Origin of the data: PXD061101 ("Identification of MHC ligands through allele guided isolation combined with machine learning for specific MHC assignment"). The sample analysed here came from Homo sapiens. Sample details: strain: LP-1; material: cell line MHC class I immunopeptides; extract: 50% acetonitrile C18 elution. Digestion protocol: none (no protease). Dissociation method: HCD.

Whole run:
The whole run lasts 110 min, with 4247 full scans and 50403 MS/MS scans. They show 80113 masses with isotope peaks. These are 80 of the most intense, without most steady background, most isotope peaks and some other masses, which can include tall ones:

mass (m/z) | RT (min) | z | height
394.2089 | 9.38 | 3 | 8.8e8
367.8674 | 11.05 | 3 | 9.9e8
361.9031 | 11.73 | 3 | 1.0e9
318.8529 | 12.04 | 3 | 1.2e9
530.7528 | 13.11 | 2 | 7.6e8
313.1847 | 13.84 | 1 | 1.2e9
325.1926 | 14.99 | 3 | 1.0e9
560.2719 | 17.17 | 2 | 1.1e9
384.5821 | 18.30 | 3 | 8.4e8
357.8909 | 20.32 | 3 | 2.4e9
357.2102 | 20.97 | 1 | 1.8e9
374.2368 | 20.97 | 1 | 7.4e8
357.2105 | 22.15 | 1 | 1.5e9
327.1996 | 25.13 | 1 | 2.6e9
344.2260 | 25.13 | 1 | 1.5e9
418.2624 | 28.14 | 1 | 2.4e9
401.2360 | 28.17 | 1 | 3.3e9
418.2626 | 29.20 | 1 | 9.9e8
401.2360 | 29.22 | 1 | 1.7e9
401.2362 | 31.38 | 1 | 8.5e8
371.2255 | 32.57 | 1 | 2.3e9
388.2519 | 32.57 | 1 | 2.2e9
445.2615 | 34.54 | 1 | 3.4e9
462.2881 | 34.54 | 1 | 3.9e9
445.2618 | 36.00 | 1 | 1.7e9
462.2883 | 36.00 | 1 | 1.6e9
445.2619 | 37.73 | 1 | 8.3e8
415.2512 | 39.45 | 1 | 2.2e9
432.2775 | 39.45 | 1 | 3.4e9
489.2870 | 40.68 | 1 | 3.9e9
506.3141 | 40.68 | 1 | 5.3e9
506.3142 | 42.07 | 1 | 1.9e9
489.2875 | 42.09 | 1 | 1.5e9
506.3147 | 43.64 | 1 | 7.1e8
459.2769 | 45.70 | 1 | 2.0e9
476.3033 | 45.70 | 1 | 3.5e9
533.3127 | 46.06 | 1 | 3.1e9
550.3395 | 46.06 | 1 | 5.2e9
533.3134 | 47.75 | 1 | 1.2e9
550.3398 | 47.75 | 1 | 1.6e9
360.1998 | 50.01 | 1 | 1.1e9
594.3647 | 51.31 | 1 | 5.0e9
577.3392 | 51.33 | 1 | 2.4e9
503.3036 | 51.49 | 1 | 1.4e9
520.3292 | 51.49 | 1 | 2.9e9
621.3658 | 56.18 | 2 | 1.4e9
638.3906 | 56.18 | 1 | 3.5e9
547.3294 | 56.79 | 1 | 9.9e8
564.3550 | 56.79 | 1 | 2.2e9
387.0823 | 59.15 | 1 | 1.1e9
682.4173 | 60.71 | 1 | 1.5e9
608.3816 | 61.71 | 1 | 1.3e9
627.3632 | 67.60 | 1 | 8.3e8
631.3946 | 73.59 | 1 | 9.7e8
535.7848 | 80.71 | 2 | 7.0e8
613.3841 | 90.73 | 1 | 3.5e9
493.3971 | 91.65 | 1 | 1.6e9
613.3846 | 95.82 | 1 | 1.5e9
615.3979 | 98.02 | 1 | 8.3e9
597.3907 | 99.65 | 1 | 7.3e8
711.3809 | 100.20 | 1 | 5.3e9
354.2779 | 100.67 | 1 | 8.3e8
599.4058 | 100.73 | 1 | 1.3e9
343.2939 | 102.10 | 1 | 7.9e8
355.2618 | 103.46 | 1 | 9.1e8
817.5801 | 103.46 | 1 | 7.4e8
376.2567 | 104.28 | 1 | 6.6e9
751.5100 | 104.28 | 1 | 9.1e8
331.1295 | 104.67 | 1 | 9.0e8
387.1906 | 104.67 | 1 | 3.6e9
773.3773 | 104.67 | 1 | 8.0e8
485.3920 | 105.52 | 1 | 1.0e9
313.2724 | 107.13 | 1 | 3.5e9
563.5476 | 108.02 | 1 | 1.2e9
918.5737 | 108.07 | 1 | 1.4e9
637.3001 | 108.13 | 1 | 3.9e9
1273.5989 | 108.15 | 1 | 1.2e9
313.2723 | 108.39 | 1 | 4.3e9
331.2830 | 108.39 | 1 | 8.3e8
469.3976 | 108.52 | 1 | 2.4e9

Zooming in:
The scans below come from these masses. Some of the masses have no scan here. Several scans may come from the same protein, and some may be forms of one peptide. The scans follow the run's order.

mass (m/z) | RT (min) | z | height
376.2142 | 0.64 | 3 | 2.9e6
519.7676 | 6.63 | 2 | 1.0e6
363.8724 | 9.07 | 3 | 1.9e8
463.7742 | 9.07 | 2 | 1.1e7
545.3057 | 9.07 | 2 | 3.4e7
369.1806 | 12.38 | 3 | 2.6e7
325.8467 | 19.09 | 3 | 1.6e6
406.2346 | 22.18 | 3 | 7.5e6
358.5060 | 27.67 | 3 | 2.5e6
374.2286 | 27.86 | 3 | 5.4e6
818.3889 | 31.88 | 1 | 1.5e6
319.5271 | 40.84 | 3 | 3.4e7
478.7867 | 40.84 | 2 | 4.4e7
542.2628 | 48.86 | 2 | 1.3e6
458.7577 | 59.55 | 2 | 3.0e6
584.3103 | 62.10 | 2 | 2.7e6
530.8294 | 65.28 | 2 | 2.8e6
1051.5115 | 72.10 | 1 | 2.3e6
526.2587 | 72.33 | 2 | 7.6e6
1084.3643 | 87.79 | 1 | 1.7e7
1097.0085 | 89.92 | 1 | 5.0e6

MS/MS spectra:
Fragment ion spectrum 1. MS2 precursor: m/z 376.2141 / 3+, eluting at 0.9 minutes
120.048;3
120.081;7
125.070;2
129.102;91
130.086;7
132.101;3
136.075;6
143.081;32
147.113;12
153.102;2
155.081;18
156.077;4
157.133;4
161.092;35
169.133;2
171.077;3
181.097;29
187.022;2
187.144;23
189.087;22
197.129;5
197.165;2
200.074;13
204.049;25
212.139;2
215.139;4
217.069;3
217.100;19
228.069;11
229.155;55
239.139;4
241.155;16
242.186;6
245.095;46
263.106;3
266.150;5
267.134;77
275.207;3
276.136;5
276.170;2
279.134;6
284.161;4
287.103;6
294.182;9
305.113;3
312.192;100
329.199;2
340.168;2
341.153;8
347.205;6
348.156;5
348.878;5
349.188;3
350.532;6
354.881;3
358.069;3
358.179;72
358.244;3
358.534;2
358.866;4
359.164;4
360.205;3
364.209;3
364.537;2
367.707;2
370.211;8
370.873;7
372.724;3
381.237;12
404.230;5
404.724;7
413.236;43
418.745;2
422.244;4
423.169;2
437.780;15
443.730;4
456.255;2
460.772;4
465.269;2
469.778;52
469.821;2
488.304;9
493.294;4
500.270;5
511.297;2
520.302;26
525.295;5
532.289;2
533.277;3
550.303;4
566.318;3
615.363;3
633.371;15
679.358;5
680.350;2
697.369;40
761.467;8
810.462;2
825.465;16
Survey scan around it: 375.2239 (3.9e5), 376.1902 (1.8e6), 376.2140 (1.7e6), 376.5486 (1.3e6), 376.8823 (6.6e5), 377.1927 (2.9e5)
Peaks accounted for:
| m/z | ion |
|---|---|
| 147.11 | y1+ |
| 275.21 | y2+ |
| 422.24 | y3+ |
| 550.30 | y4+ |
| 697.37 | y5+ |
| 349.19 | y5++ |
| 825.47 | y6+ |
| 413.24 | y6++ |
| 469.78 | y7++ |
| 520.30 | y8++ |
| 347.21 | y8+++ |
| 189.09 | b2+ |
| 129.10 | y1-H2O+ |
| 130.09 | y1-NH3+ |
| 358.24 | y3-CH4SO+ |
| 404.23 | y3-H2O+ |
| 532.29 | y4-H2O+ |
| 533.28 | y4-NH3+ |
| 633.37 | y5-CH4SO+ |
| 680.35 | y5-NH3+ |
| 761.47 | y6-CH4SO+ |
| 381.24 | y6-CH4SO++ |
| 404.72 | y6-NH3++ |
| 437.78 | y7-CH4SO++ |
| 488.30 | y8-CH4SO++ |
| 511.30 | y8-H2O++ |
| 171.08 | b2-H2O+ |
| 284.16 | b3-H2O+ |
| 161.09 | a2+ |
| 354.88 | parent-CH4SO+++ |
| 370.21 | parent-H2O+++ |
| 423.17 | internal FQM(ox) |
| 120.08 | F immonium |
Leading candidate: STIKFQM(ox)KK
Estimated confidence: very strong, 99%
Runners-up: none

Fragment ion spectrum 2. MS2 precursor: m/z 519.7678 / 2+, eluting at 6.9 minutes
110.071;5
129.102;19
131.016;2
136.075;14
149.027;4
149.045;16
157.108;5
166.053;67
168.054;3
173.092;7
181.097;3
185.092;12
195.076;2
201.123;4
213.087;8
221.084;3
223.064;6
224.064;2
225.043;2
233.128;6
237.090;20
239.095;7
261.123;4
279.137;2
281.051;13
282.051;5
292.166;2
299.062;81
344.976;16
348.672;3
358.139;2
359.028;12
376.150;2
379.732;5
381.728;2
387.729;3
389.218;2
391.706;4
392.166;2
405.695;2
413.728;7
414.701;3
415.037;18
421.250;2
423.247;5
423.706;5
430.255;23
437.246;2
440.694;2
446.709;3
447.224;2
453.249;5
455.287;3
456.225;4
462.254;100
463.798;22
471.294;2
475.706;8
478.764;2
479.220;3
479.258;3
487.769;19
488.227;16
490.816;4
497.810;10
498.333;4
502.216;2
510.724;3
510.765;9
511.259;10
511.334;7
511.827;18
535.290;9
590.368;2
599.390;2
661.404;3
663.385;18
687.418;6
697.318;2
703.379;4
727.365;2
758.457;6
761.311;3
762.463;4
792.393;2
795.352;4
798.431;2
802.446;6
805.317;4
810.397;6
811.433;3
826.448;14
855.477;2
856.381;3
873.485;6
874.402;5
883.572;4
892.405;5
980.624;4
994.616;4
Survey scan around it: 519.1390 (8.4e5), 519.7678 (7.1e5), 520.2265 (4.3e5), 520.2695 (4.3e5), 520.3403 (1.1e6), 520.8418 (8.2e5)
Peaks accounted for:
| m/z | ion |
|---|---|
| 166.05 | y1+ |
| 237.09 | y2+ |
| 535.29 | y5+ |
| 663.39 | y6+ |
| 826.45 | y7+ |
| 413.73 | y7++ |
| 462.25 | y8++ |
| 213.09 | b2+ |
| 376.15 | b3+ |
| 703.38 | b6+ |
| 802.45 | b7+ |
| 873.49 | b8+ |
| 437.25 | b8++ |
| 173.09 | y2-CH4SO+ |
| 471.29 | y5-CH4SO+ |
| 599.39 | y6-CH4SO+ |
| 381.73 | y7-CH4SO++ |
| 430.26 | y8-CH4SO++ |
| 195.08 | b2-H2O+ |
| 358.14 | b3-H2O+ |
| 855.48 | b8-H2O+ |
| 185.09 | a2+ |
| 487.77 | parent-CH4SO++ |
| 510.77 | parent-H2O++ |
| 511.26 | parent-NH3++ |
| 389.22 | internal PYK |
| 687.42 | internal PYKKAV |
| 136.08 | Y immonium |
Leading candidate: DPYKKAVAM(ox)
Estimated confidence: very strong, 99%
Runners-up: none

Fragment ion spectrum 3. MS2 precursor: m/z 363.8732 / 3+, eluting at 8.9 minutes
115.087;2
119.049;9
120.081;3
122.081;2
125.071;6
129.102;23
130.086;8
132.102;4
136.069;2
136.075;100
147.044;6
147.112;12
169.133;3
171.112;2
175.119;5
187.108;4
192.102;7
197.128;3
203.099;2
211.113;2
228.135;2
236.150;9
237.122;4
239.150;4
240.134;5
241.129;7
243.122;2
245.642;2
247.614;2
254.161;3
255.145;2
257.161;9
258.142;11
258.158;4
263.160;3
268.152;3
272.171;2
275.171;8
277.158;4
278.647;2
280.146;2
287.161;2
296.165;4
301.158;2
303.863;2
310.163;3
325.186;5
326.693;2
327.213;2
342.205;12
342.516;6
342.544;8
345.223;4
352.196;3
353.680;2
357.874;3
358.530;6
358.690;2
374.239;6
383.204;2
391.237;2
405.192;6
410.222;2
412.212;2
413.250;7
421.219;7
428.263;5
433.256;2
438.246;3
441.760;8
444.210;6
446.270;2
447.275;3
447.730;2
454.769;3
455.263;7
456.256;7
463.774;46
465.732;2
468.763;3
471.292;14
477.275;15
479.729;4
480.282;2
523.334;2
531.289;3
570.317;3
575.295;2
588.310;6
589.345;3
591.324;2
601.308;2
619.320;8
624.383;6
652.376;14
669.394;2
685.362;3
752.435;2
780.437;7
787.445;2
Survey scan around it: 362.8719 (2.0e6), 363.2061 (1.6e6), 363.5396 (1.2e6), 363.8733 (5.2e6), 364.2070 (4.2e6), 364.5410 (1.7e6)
Peaks accounted for:
| m/z | ion |
|---|---|
| 147.11 | y1+ |
| 275.17 | y2+ |
| 374.24 | y3+ |
| 471.29 | y4+ |
| 236.15 | y4++ |
| 669.39 | y6+ |
| 413.25 | y7++ |
| 463.77 | y8++ |
| 421.22 | b3+ |
| 211.11 | b3++ |
| 619.32 | b5+ |
| 310.16 | b5++ |
| 358.69 | b6++ |
| 129.10 | y1-H2O+ |
| 130.09 | y1-NH3+ |
| 257.16 | y2-H2O+ |
| 258.14 | y2-NH3+ |
| 454.77 | y8-H2O++ |
| 455.26 | y8-NH3++ |
| 601.31 | b5-H2O+ |
| 301.16 | b5-H2O++ |
| 237.12 | a2+ |
| 591.32 | a5+ |
| 169.13 | internal PV-CO |
| 197.13 | internal PV |
| 228.14 | internal VQ |
| 254.16 | internal RP |
| 325.19 | internal PVQ |
| 456.26 | internal TRPT |
| 136.08 | Y immonium |
Leading candidate: YTRPTPVQK
Estimated confidence: very strong, 99%
Runners-up: none
Likely also present: TRM(ox)PGGRDAL (3+, m/z 363.85): y1+ 132.10, b2+ 258.16, b3+ 405.19, y5+ 531.29, y6+ 588.31, y7+ 685.36

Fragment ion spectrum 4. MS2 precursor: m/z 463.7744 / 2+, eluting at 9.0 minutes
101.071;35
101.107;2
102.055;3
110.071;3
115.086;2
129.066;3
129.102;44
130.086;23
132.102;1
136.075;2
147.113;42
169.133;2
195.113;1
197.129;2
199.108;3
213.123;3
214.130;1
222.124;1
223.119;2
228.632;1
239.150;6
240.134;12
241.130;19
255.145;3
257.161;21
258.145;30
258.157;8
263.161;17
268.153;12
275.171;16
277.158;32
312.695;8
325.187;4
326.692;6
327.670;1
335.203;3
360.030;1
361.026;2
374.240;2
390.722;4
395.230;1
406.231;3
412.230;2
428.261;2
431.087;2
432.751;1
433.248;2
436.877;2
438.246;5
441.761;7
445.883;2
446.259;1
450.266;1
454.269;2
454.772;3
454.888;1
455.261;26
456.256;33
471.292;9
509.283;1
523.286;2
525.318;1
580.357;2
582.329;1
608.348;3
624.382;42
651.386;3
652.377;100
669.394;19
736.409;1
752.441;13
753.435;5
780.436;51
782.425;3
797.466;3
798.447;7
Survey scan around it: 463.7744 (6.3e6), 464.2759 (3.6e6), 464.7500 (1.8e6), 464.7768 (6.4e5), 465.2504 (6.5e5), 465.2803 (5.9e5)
Against scan 3, this peptide measures about 163.06 Da lighter. Recurring here: scan 3's y1+, y2+, y3+, y4+ and y6+. Shifted by that mass, divided by the ion's charge: that scan's b3+ to 258.16 (b2+ here), b5+ to 456.26 (b4+ here), b5++ to 228.63 (b4++ here), b6++ to 277.16 (b5++ here).
Peaks accounted for:
| m/z | ion |
|---|---|
| 147.11 | y1+ |
| 275.17 | y2+ |
| 374.24 | y3+ |
| 471.29 | y4+ |
| 669.39 | y6+ |
| 335.20 | y6++ |
| 258.16 | b2+ |
| 456.26 | b4+ |
| 228.63 | b4++ |
| 277.16 | b5++ |
| 652.38 | b6+ |
| 326.69 | b6++ |
| 780.44 | b7+ |
| 390.72 | b7++ |
| 129.10 | y1-H2O+ |
| 130.09 | y1-NH3+ |
| 257.16 | y2-H2O+ |
| 258.15 | y2-NH3+ |
| 454.27 | y4-NH3+ |
| 651.39 | y6-H2O+ |
| 241.13 | b2-NH3+ |
| 438.25 | b4-H2O+ |
| 268.15 | b5-H2O++ |
| 428.26 | a4+ |
| 624.38 | a6+ |
| 752.44 | a7+ |
| 454.77 | parent-H2O++ |
| 455.26 | parent-NH3++ |
| 169.13 | internal PV-CO |
| 197.13 | internal PV |
| 199.11 | internal PT |
| 325.19 | internal PVQ |
| 395.23 | internal PTPV |
| 523.29 | internal PTPVQ |
| 101.07 | Q immonium |
| 101.11 | K immonium |
Leading candidate: TRPTPVQK
Estimated confidence: very strong, 99%
Runners-up: none

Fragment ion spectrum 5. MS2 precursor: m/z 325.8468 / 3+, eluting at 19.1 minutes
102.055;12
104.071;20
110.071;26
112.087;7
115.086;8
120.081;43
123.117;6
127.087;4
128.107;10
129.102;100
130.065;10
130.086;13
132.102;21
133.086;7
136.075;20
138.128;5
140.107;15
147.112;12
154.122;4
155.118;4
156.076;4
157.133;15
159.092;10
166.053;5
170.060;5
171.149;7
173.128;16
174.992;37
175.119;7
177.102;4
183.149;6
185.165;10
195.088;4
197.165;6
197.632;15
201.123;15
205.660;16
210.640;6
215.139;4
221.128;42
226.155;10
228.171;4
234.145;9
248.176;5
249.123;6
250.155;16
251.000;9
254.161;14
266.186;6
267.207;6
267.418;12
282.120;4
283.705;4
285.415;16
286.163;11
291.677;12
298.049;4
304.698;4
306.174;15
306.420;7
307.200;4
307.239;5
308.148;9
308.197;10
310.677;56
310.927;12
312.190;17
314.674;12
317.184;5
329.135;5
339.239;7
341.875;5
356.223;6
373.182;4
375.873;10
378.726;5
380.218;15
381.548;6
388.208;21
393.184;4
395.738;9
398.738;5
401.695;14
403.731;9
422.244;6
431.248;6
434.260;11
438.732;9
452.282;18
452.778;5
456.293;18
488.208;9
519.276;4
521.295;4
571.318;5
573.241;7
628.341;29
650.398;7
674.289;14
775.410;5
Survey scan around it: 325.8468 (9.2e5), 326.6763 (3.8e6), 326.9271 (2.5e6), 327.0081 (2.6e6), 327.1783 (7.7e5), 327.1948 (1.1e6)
Peaks accounted for:
| m/z | ion |
|---|---|
| 147.11 | y1+ |
| 234.15 | y2+ |
| 434.26 | y4+ |
| 571.32 | y5+ |
| 286.16 | y5++ |
| 628.34 | y6+ |
| 314.67 | y6++ |
| 775.41 | y7+ |
| 388.21 | y7++ |
| 438.73 | y8++ |
| 201.12 | b2+ |
| 129.10 | y1-H2O+ |
| 130.09 | y1-NH3+ |
| 173.13 | a2+ |
| 282.12 | internal GHS |
| 110.07 | H immonium |
| 120.08 | F immonium |
Leading candidate: VTFGHSLSK
Estimated confidence: very strong, 99%
Runners-up: none

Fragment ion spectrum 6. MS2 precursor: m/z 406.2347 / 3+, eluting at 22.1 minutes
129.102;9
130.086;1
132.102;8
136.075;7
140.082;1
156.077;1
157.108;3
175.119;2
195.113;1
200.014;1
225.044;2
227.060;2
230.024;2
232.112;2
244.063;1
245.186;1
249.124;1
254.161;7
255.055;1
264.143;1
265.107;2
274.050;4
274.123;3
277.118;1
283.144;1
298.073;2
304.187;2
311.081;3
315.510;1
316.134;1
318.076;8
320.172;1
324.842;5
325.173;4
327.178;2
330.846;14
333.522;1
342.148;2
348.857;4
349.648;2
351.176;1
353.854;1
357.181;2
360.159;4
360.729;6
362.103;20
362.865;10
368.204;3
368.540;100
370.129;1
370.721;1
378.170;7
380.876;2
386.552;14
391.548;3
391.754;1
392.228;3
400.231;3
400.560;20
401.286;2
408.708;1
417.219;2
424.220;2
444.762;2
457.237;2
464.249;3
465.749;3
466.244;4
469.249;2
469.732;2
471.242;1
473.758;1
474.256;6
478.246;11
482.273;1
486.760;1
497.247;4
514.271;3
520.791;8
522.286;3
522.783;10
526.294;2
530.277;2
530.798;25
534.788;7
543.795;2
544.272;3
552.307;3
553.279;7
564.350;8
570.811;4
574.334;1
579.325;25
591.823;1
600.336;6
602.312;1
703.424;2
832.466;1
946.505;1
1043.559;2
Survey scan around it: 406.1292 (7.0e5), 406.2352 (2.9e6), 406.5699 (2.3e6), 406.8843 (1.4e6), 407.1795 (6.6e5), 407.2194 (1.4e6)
Peaks accounted for:
| m/z | ion |
|---|---|
| 132.10 | y1+ |
| 245.19 | y2+ |
| 401.29 | y3+ |
| 564.35 | y4+ |
| 360.73 | y5++ |
| 482.27 | y7++ |
| 530.80 | y8++ |
| 254.16 | b2+ |
| 368.20 | b3+ |
| 497.25 | b4+ |
| 249.12 | b4++ |
| 327.18 | b5++ |
| 408.71 | b6++ |
| 486.76 | b7++ |
| 703.42 | y5-NH3+ |
| 832.47 | y6-NH3+ |
| 946.51 | y7-NH3+ |
| 473.76 | y7-NH3++ |
| 1043.56 | y8-NH3+ |
| 522.29 | y8-NH3++ |
| 351.18 | b3-NH3+ |
| 478.25 | b7-NH3++ |
| 534.79 | b8-NH3++ |
| 469.25 | a4+ |
| 400.23 | parent-H2O+++ |
| 400.56 | parent-NH3+++ |
| 136.08 | Y immonium |
Leading candidate: RPNERYRLL
Estimated confidence: very strong, 99%
Runners-up: none

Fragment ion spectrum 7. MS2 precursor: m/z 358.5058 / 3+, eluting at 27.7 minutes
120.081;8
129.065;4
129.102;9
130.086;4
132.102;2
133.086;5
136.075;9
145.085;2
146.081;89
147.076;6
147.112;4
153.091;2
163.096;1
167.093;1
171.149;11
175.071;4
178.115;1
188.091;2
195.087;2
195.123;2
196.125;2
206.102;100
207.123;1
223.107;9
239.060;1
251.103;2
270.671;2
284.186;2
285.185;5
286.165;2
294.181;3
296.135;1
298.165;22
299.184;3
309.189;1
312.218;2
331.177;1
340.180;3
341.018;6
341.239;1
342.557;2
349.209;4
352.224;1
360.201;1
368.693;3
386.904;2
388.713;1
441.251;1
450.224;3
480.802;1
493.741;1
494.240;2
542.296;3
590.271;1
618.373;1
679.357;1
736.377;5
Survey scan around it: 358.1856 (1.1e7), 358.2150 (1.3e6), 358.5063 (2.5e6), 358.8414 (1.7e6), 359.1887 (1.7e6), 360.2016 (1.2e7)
Peaks accounted for:
| m/z | ion |
|---|---|
| 147.11 | y1+ |
| 294.18 | y2+ |
| 441.25 | y3+ |
| 542.30 | y4+ |
| 679.36 | y5+ |
| 340.18 | y5++ |
| 736.38 | y6+ |
| 368.69 | y6++ |
| 450.22 | y7++ |
| 493.74 | y8++ |
| 175.07 | b2+ |
| 129.10 | y1-H2O+ |
| 130.09 | y1-NH3+ |
| 331.18 | y5-H2O++ |
| 147.08 | a2+ |
| 120.08 | F immonium |
| 136.08 | Y immonium |
Leading candidate: SSYGHTFFK
Estimated confidence: very strong, 99%
Runners-up: none

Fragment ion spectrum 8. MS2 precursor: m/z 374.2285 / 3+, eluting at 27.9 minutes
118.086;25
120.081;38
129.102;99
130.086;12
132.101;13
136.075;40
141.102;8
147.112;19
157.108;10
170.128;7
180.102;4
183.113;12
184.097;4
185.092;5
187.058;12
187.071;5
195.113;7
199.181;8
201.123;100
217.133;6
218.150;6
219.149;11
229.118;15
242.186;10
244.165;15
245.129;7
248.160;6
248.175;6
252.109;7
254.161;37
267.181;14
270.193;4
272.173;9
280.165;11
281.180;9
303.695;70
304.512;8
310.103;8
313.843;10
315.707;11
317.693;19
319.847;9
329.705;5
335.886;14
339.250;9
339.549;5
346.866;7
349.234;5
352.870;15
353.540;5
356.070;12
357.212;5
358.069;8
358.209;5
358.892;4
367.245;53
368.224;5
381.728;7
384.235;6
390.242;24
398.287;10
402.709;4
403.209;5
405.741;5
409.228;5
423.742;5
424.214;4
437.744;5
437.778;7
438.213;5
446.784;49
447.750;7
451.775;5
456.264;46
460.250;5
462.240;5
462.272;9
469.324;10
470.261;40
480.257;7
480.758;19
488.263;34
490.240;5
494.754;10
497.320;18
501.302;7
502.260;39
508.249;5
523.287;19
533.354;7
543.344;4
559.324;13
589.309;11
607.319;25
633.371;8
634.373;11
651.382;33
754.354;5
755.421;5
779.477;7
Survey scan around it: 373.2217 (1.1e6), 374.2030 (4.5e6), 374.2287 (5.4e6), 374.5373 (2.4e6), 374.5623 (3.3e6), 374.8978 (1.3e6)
Peaks accounted for:
| m/z | ion |
|---|---|
| 147.11 | y1+ |
| 248.16 | y2+ |
| 523.29 | y4+ |
| 651.38 | y5+ |
| 779.48 | y6+ |
| 390.24 | y6++ |
| 446.78 | y7++ |
| 335.89 | y8+++ |
| 229.12 | b2+ |
| 129.10 | y1-H2O+ |
| 130.09 | y1-NH3+ |
| 358.21 | y3-H2O+ |
| 180.10 | y3-NH3++ |
| 633.37 | y5-H2O+ |
| 381.73 | y6-NH3++ |
| 437.78 | y7-H2O++ |
| 201.12 | a2+ |
| 368.22 | parent-H2O+++ |
| 120.08 | F immonium |
Leading candidate: DLLKKFQTK
Estimated confidence: very strong, 99%
Runners-up: none
Likely also present: RPIM(ox)FRGEV (3+, m/z 374.20): y1+ 118.09, b2+ 254.16, b3+ 367.25, y4+ 460.25, y5+ 607.32, y6+ 754.35

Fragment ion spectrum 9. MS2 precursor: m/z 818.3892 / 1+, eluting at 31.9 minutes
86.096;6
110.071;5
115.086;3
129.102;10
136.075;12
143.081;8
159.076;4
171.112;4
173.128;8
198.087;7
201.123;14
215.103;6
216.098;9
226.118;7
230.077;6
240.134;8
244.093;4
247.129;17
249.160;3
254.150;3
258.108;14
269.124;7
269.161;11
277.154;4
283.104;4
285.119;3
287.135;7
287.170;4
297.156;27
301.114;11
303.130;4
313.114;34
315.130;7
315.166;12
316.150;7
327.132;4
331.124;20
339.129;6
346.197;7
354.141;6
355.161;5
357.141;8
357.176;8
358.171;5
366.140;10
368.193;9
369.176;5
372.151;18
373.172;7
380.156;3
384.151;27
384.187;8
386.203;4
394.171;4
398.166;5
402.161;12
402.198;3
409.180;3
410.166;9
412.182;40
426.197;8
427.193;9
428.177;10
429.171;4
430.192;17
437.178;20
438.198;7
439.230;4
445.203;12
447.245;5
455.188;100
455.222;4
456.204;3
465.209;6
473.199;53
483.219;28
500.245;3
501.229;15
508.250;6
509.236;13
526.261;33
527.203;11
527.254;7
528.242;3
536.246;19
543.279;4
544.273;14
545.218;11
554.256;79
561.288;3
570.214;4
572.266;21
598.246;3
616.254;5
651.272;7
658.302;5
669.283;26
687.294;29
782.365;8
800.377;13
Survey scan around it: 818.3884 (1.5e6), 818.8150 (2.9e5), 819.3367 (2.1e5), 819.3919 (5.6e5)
Peaks accounted for:
| m/z | ion |
|---|---|
| 247.13 | y2+ |
| 346.20 | y3+ |
| 447.25 | y4+ |
| 561.29 | y6+ |
| 143.08 | b2+ |
| 258.11 | b3+ |
| 315.13 | b4+ |
| 372.15 | b5+ |
| 473.20 | b6+ |
| 572.27 | b7+ |
| 687.29 | b8+ |
| 543.28 | y6-H2O+ |
| 658.30 | y7-H2O+ |
| 354.14 | b5-H2O+ |
| 455.19 | b6-H2O+ |
| 554.26 | b7-H2O+ |
| 669.28 | b8-H2O+ |
| 115.09 | a2+ |
| 287.14 | a4+ |
| 445.20 | a6+ |
| 544.27 | a7+ |
| 800.38 | parent-H2O+ |
| 198.09 | internal GGT-H2O |
| 216.10 | internal GGT |
| 230.08 | internal DGG |
| 244.09 | internal ADG |
| 301.11 | internal ADGG |
| 315.17 | internal GGTV |
| 316.15 | internal TVD |
| 331.12 | internal DGGT |
| 373.17 | internal GTVD |
| 86.10 | L/I immonium |
Leading candidate: AADGGTVDL
Estimated confidence: very strong, 99%
Runners-up: none

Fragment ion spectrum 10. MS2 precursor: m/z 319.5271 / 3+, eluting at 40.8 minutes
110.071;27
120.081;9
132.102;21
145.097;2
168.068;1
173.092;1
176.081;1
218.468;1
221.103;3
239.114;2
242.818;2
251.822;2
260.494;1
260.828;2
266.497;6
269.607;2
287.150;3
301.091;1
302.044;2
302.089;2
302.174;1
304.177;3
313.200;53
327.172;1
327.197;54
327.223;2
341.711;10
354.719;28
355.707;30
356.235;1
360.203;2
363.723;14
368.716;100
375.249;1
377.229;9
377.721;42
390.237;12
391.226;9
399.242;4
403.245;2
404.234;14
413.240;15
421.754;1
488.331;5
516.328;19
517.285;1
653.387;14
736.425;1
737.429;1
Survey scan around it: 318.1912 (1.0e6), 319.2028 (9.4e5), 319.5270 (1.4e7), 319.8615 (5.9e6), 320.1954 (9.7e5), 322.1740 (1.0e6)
Peaks accounted for:
| m/z | ion |
|---|---|
| 132.10 | y1+ |
| 304.18 | b2+ |
| 403.25 | b3+ |
| 516.33 | b4+ |
| 653.39 | b5+ |
| 327.20 | b5++ |
| 377.72 | b6++ |
| 413.24 | b7++ |
| 287.15 | b2-NH3+ |
| 736.43 | b6-H2O+ |
| 368.72 | b6-H2O++ |
| 404.23 | b7-H2O++ |
| 375.25 | a3+ |
| 488.33 | a4+ |
| 145.10 | internal TA-CO |
| 173.09 | internal TA |
| 221.10 | internal HT-H2O |
| 239.11 | internal HT |
| 110.07 | H immonium |
| 120.08 | F immonium |
Leading candidate: FRVLHTAL
Estimated confidence: very strong, 98%
Runners-up: none

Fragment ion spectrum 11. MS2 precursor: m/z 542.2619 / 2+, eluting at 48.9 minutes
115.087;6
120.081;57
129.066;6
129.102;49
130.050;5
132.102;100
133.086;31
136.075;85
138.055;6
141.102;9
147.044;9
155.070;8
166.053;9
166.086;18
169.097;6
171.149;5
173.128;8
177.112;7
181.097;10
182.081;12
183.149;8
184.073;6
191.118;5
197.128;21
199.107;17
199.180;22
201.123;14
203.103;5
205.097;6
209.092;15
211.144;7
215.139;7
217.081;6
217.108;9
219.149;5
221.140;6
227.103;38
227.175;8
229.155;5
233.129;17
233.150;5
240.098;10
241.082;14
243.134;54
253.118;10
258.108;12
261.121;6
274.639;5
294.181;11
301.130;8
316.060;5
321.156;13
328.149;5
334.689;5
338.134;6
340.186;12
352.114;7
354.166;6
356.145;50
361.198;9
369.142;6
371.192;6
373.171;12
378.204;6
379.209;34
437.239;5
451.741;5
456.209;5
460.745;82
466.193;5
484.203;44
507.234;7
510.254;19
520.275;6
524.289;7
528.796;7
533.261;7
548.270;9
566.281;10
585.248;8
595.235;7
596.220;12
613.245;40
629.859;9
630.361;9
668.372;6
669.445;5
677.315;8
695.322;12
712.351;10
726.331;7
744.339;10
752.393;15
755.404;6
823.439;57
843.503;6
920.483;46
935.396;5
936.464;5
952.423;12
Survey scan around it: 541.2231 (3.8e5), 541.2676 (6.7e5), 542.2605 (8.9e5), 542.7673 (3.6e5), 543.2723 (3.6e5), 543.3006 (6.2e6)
Peaks accounted for:
| m/z | ion |
|---|---|
| 132.10 | y1+ |
| 744.34 | y6+ |
| 227.10 | b2+ |
| 340.19 | b3+ |
| 437.24 | b4+ |
| 566.28 | b5+ |
| 695.32 | b6+ |
| 952.42 | b8+ |
| 243.13 | y2-H2O+ |
| 371.19 | y3-H2O+ |
| 726.33 | y6-H2O+ |
| 936.46 | y8-H2O+ |
| 209.09 | b2-H2O+ |
| 548.27 | b5-H2O+ |
| 677.32 | b6-H2O+ |
| 935.40 | b8-NH3+ |
| 199.11 | a2+ |
| 533.26 | parent-H2O++ |
| 338.13 | internal PEE-H2O |
| 356.15 | internal PEE |
| 484.20 | internal PEEQ |
| 613.25 | internal PEEQE |
Leading candidate: EPIPEEQEL
Estimated confidence: very strong, 99%
Runners-up: none

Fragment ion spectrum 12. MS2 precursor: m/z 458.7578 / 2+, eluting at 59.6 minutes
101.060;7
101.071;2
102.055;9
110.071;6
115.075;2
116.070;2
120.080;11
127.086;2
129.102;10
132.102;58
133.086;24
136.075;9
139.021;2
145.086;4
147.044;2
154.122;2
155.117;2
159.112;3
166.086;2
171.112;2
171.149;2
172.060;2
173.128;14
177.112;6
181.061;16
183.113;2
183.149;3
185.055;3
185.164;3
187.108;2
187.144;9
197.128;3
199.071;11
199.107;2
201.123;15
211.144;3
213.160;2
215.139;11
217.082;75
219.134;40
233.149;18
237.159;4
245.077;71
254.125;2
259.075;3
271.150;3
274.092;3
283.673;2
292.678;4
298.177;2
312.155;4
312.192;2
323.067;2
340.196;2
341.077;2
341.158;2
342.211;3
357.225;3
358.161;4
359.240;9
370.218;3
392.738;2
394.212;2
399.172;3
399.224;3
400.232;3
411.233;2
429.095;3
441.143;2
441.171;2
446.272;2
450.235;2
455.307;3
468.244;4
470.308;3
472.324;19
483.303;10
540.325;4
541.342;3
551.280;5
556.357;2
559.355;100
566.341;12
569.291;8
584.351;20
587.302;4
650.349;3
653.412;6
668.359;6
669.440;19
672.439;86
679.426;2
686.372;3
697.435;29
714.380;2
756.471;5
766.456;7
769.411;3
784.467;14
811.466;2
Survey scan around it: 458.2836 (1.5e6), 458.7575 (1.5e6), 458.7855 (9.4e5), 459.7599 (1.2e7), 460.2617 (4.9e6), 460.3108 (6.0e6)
Peaks accounted for:
| m/z | ion |
|---|---|
| 132.10 | y1+ |
| 359.24 | y3+ |
| 472.32 | y4+ |
| 559.36 | y5+ |
| 672.44 | y6+ |
| 245.08 | b2+ |
| 358.16 | b3+ |
| 714.38 | b6+ |
| 342.21 | y3-NH3+ |
| 541.34 | y5-H2O+ |
| 217.08 | a2+ |
| 173.13 | internal LS-CO |
| 183.11 | internal LS-H2O |
| 201.12 | internal LS |
| 357.23 | internal SLR |
| 470.31 | internal LSLR |
| 102.06 | E immonium |
Leading candidate: DELSLRAL
Estimated confidence: very strong, 99%
Runners-up: none

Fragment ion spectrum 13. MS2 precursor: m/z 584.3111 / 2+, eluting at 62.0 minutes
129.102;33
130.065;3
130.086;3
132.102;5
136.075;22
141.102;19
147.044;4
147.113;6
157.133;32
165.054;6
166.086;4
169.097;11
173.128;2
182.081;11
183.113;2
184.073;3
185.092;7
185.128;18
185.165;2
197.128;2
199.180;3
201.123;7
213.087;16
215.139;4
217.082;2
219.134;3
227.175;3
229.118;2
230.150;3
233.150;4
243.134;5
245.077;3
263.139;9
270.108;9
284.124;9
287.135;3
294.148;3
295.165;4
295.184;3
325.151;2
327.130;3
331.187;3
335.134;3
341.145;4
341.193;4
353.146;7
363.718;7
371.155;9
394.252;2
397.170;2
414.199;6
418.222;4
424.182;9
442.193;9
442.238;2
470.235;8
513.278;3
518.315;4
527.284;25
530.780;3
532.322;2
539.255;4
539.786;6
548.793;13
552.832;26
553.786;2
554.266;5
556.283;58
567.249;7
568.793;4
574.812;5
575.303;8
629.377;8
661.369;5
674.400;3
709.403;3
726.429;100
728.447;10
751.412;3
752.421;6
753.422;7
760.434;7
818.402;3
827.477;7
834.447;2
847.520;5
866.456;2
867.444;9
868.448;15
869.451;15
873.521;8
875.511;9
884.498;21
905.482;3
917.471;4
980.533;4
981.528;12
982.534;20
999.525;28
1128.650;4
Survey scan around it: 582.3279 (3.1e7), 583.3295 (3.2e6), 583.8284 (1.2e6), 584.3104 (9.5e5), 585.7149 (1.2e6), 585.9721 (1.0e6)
Peaks accounted for:
| m/z | ion |
|---|---|
| 166.09 | y1+ |
| 263.14 | y2+ |
| 532.32 | y4+ |
| 629.38 | y5+ |
| 726.43 | y6+ |
| 363.72 | y6++ |
| 827.48 | y7+ |
| 884.50 | y8+ |
| 999.53 | y9+ |
| 548.79 | y10++ |
| 169.10 | b2+ |
| 284.12 | b3+ |
| 341.15 | b4+ |
| 442.19 | b5+ |
| 905.48 | b9+ |
| 709.40 | y6-NH3+ |
| 539.79 | y10-H2O++ |
| 424.18 | b5-H2O+ |
| 141.10 | a2+ |
| 414.20 | a5+ |
| 575.30 | parent-H2O++ |
| 270.11 | internal PDG |
| 371.16 | internal PDGT |
Leading candidate: APDGTPPRLPF
Estimated confidence: very strong, 99%
Runners-up: none

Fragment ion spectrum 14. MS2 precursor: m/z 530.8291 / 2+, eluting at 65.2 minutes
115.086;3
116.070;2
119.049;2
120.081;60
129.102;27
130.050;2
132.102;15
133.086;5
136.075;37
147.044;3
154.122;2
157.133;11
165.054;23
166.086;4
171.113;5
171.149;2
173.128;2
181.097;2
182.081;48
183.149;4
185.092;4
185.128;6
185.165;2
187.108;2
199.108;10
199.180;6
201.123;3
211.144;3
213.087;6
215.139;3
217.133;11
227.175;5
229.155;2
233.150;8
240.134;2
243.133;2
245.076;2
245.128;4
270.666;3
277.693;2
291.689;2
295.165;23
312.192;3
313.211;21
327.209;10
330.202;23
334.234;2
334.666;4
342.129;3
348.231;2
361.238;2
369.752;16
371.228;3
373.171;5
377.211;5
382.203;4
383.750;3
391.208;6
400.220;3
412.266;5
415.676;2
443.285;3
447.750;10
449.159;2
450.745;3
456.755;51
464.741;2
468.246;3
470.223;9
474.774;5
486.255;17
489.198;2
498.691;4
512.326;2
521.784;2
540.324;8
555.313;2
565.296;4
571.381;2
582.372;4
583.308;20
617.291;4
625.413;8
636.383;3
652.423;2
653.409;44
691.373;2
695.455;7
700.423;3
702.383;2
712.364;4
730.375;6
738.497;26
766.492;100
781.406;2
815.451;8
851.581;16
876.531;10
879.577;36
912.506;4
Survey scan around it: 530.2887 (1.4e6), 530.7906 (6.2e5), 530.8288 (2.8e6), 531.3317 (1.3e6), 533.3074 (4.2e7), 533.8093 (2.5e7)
Peaks accounted for:
| m/z | ion |
|---|---|
| 182.08 | y1+ |
| 295.17 | y2+ |
| 876.53 | y7+ |
| 185.13 | b2+ |
| 412.27 | b4+ |
| 540.32 | b5+ |
| 270.67 | b5++ |
| 653.41 | b6+ |
| 327.21 | b6++ |
| 766.49 | b7+ |
| 383.75 | b7++ |
| 879.58 | b8+ |
| 636.38 | b6-NH3+ |
| 157.13 | a2+ |
| 512.33 | a5+ |
| 625.41 | a6+ |
| 738.50 | a7+ |
| 851.58 | a8+ |
| 136.08 | Y immonium |
Leading candidate: ALARQLLLY
Estimated confidence: very strong, 98%
Runners-up: none
Likely also present: FPDEKIPTL (2+, m/z 530.29): y1+ 132.10, y2+ 233.15, b2+ 245.13, y3+ 330.20, y4+ 443.29, b4+ 489.20, y5+ 571.38, b5+ 617.29, y6+ 700.42, b6+ 730.38, y7+ 815.45, y8+ 912.51

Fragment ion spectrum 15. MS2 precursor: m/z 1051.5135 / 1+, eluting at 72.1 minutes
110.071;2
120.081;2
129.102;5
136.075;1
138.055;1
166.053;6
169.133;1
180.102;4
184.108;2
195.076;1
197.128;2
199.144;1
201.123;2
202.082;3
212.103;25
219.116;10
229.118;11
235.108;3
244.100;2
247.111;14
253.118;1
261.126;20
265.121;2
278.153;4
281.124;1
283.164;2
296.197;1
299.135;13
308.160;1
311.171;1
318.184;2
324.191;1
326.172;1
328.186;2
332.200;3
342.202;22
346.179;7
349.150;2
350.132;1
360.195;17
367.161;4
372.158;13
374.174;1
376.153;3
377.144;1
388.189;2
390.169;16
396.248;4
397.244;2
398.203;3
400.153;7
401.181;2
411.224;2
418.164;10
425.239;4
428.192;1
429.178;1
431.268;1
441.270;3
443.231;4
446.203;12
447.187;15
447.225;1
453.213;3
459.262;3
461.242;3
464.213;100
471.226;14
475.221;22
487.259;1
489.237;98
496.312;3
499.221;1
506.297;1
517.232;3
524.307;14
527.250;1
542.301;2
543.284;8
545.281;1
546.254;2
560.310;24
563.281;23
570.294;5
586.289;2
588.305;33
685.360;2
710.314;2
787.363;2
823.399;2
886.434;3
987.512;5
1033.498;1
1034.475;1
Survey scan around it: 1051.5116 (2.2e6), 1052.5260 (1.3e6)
Peaks accounted for:
| m/z | ion |
|---|---|
| 253.12 | y2+ |
| 367.16 | y3+ |
| 464.21 | y4+ |
| 563.28 | y5+ |
| 710.31 | y6+ |
| 823.40 | y7+ |
| 229.12 | b2+ |
| 342.20 | b3+ |
| 489.24 | b4+ |
| 588.31 | b5+ |
| 685.36 | b6+ |
| 886.43 | b8+ |
| 235.11 | y2-H2O+ |
| 349.15 | y3-H2O+ |
| 446.20 | y4-H2O+ |
| 447.19 | y4-NH3+ |
| 546.25 | y5-NH3+ |
| 425.24 | b4-CH4SO+ |
| 471.23 | b4-H2O+ |
| 524.31 | b5-CH4SO+ |
| 570.29 | b5-H2O+ |
| 201.12 | a2+ |
| 461.24 | a4+ |
| 560.31 | a5+ |
| 987.51 | parent-CH4SO+ |
| 1033.50 | parent-H2O+ |
| 1034.48 | parent-NH3+ |
| 169.13 | internal VP-CO |
| 184.11 | internal PN-CO |
| 197.13 | internal VP |
| 202.08 | internal NS |
| 212.10 | internal PN |
| 219.12 | internal M(ox)V-CO |
| 247.11 | internal M(ox)V |
| 261.13 | internal IM(ox) |
| 281.12 | internal PNS-H2O |
| 299.14 | internal PNS |
| 311.17 | internal VPN |
| 360.20 | internal IM(ox)V |
| 372.16 | internal EIM(ox)-H2O |
| 390.17 | internal EIM(ox) |
| 398.20 | internal VPNS |
| 120.08 | F immonium |
Leading candidate: VEIM(ox)VPNSF
Estimated confidence: very strong, 99%
Runners-up: none

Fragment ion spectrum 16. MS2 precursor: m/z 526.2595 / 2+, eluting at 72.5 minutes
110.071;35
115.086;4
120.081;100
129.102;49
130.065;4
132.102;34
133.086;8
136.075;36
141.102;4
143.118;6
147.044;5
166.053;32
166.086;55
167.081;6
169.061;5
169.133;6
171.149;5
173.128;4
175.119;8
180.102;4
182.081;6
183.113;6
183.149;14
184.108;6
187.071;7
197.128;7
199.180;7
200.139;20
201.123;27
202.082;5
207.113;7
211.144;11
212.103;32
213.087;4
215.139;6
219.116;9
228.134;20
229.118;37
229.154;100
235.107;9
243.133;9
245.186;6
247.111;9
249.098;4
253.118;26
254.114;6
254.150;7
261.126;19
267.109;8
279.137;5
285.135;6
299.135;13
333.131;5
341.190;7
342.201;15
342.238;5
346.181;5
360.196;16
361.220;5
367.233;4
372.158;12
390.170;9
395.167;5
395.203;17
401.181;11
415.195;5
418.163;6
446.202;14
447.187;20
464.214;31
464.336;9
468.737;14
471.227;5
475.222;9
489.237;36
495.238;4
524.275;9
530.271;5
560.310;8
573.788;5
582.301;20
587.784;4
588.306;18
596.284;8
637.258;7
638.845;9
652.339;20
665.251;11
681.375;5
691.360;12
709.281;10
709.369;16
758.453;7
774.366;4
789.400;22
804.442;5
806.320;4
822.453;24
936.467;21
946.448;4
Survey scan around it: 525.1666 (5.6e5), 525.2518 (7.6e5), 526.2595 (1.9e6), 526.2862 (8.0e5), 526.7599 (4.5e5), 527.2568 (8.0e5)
The same neutral mass as scan 15, in a different charge state and at about the same time. The peaks in common include scan 15's b2+, b3+, b4+, b5+, y2+ and y4+.
Peaks accounted for:
| m/z | ion |
|---|---|
| 166.09 | y1+ |
| 253.12 | y2+ |
| 464.21 | y4+ |
| 229.12 | b2+ |
| 342.20 | b3+ |
| 489.24 | b4+ |
| 588.31 | b5+ |
| 235.11 | y2-H2O+ |
| 446.20 | y4-H2O+ |
| 447.19 | y4-NH3+ |
| 471.23 | b4-H2O+ |
| 201.12 | a2+ |
| 560.31 | a5+ |
| 299.14 | internal PNS |
| 360.20 | internal IM(ox)V |
| 372.16 | internal EIM(ox)-H2O |
| 390.17 | internal EIM(ox) |
| 120.08 | F immonium |
Leading candidate: VEIM(ox)VPNSF
Estimated confidence: very strong, 99%
Runners-up: none

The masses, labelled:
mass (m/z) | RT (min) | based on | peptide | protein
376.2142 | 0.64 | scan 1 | STIKFQM(ox)KK | RPL10A
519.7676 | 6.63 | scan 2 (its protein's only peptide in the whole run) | DPYKKAVAM(ox) | RBM14 (rests on one peptide)
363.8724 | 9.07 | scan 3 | YTRPTPVQK | DDX3X (or a close relative)
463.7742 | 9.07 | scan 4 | TRPTPVQK | DDX3X (or a close relative)
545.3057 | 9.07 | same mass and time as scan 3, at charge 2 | YTRPTPVQK | DDX3X (or a close relative)
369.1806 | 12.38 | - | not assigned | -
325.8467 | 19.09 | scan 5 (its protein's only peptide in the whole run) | VTFGHSLSK | LY6E (rests on one peptide)
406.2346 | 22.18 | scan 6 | RPNERYRLL | ARHGAP27
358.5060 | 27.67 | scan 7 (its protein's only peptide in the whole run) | SSYGHTFFK | PLEKHG4 (rests on one peptide)
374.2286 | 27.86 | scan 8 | DLLKKFQTK | GTF2F1
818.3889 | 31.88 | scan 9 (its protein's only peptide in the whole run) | AADGGTVDL | BPNT2 (rests on one peptide)
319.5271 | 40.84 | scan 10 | FRVLHTAL | UBL7
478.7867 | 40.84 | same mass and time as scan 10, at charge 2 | FRVLHTAL | UBL7
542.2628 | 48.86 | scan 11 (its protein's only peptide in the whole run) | EPIPEEQEL | GIGYF1 (rests on one peptide)
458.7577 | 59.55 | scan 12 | DELSLRAL | UBL7
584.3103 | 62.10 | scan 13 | APDGTPPRLPF | HS3ST3B1
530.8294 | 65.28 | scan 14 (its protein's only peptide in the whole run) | ALARQLLLY | RBM15B (rests on one peptide)
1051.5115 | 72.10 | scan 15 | VEIM(ox)VPNSF | ITGA4
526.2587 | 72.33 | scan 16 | VEIM(ox)VPNSF | ITGA4
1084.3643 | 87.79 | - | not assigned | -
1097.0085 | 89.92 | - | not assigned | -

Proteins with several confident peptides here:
- Scans 3 and 4: 2 peptides of ATP-dependent RNA helicase DDX3X (DDX3X, O00571). These scans cover residues 200-208 of its 662 residues. Each could also come from a close relative.
- Scans 10 and 12: 2 peptides of Ubiquitin-like protein 7 (UBL7, Q96S82). These scans cover residues 113-120 and 353-360 of its 380 residues.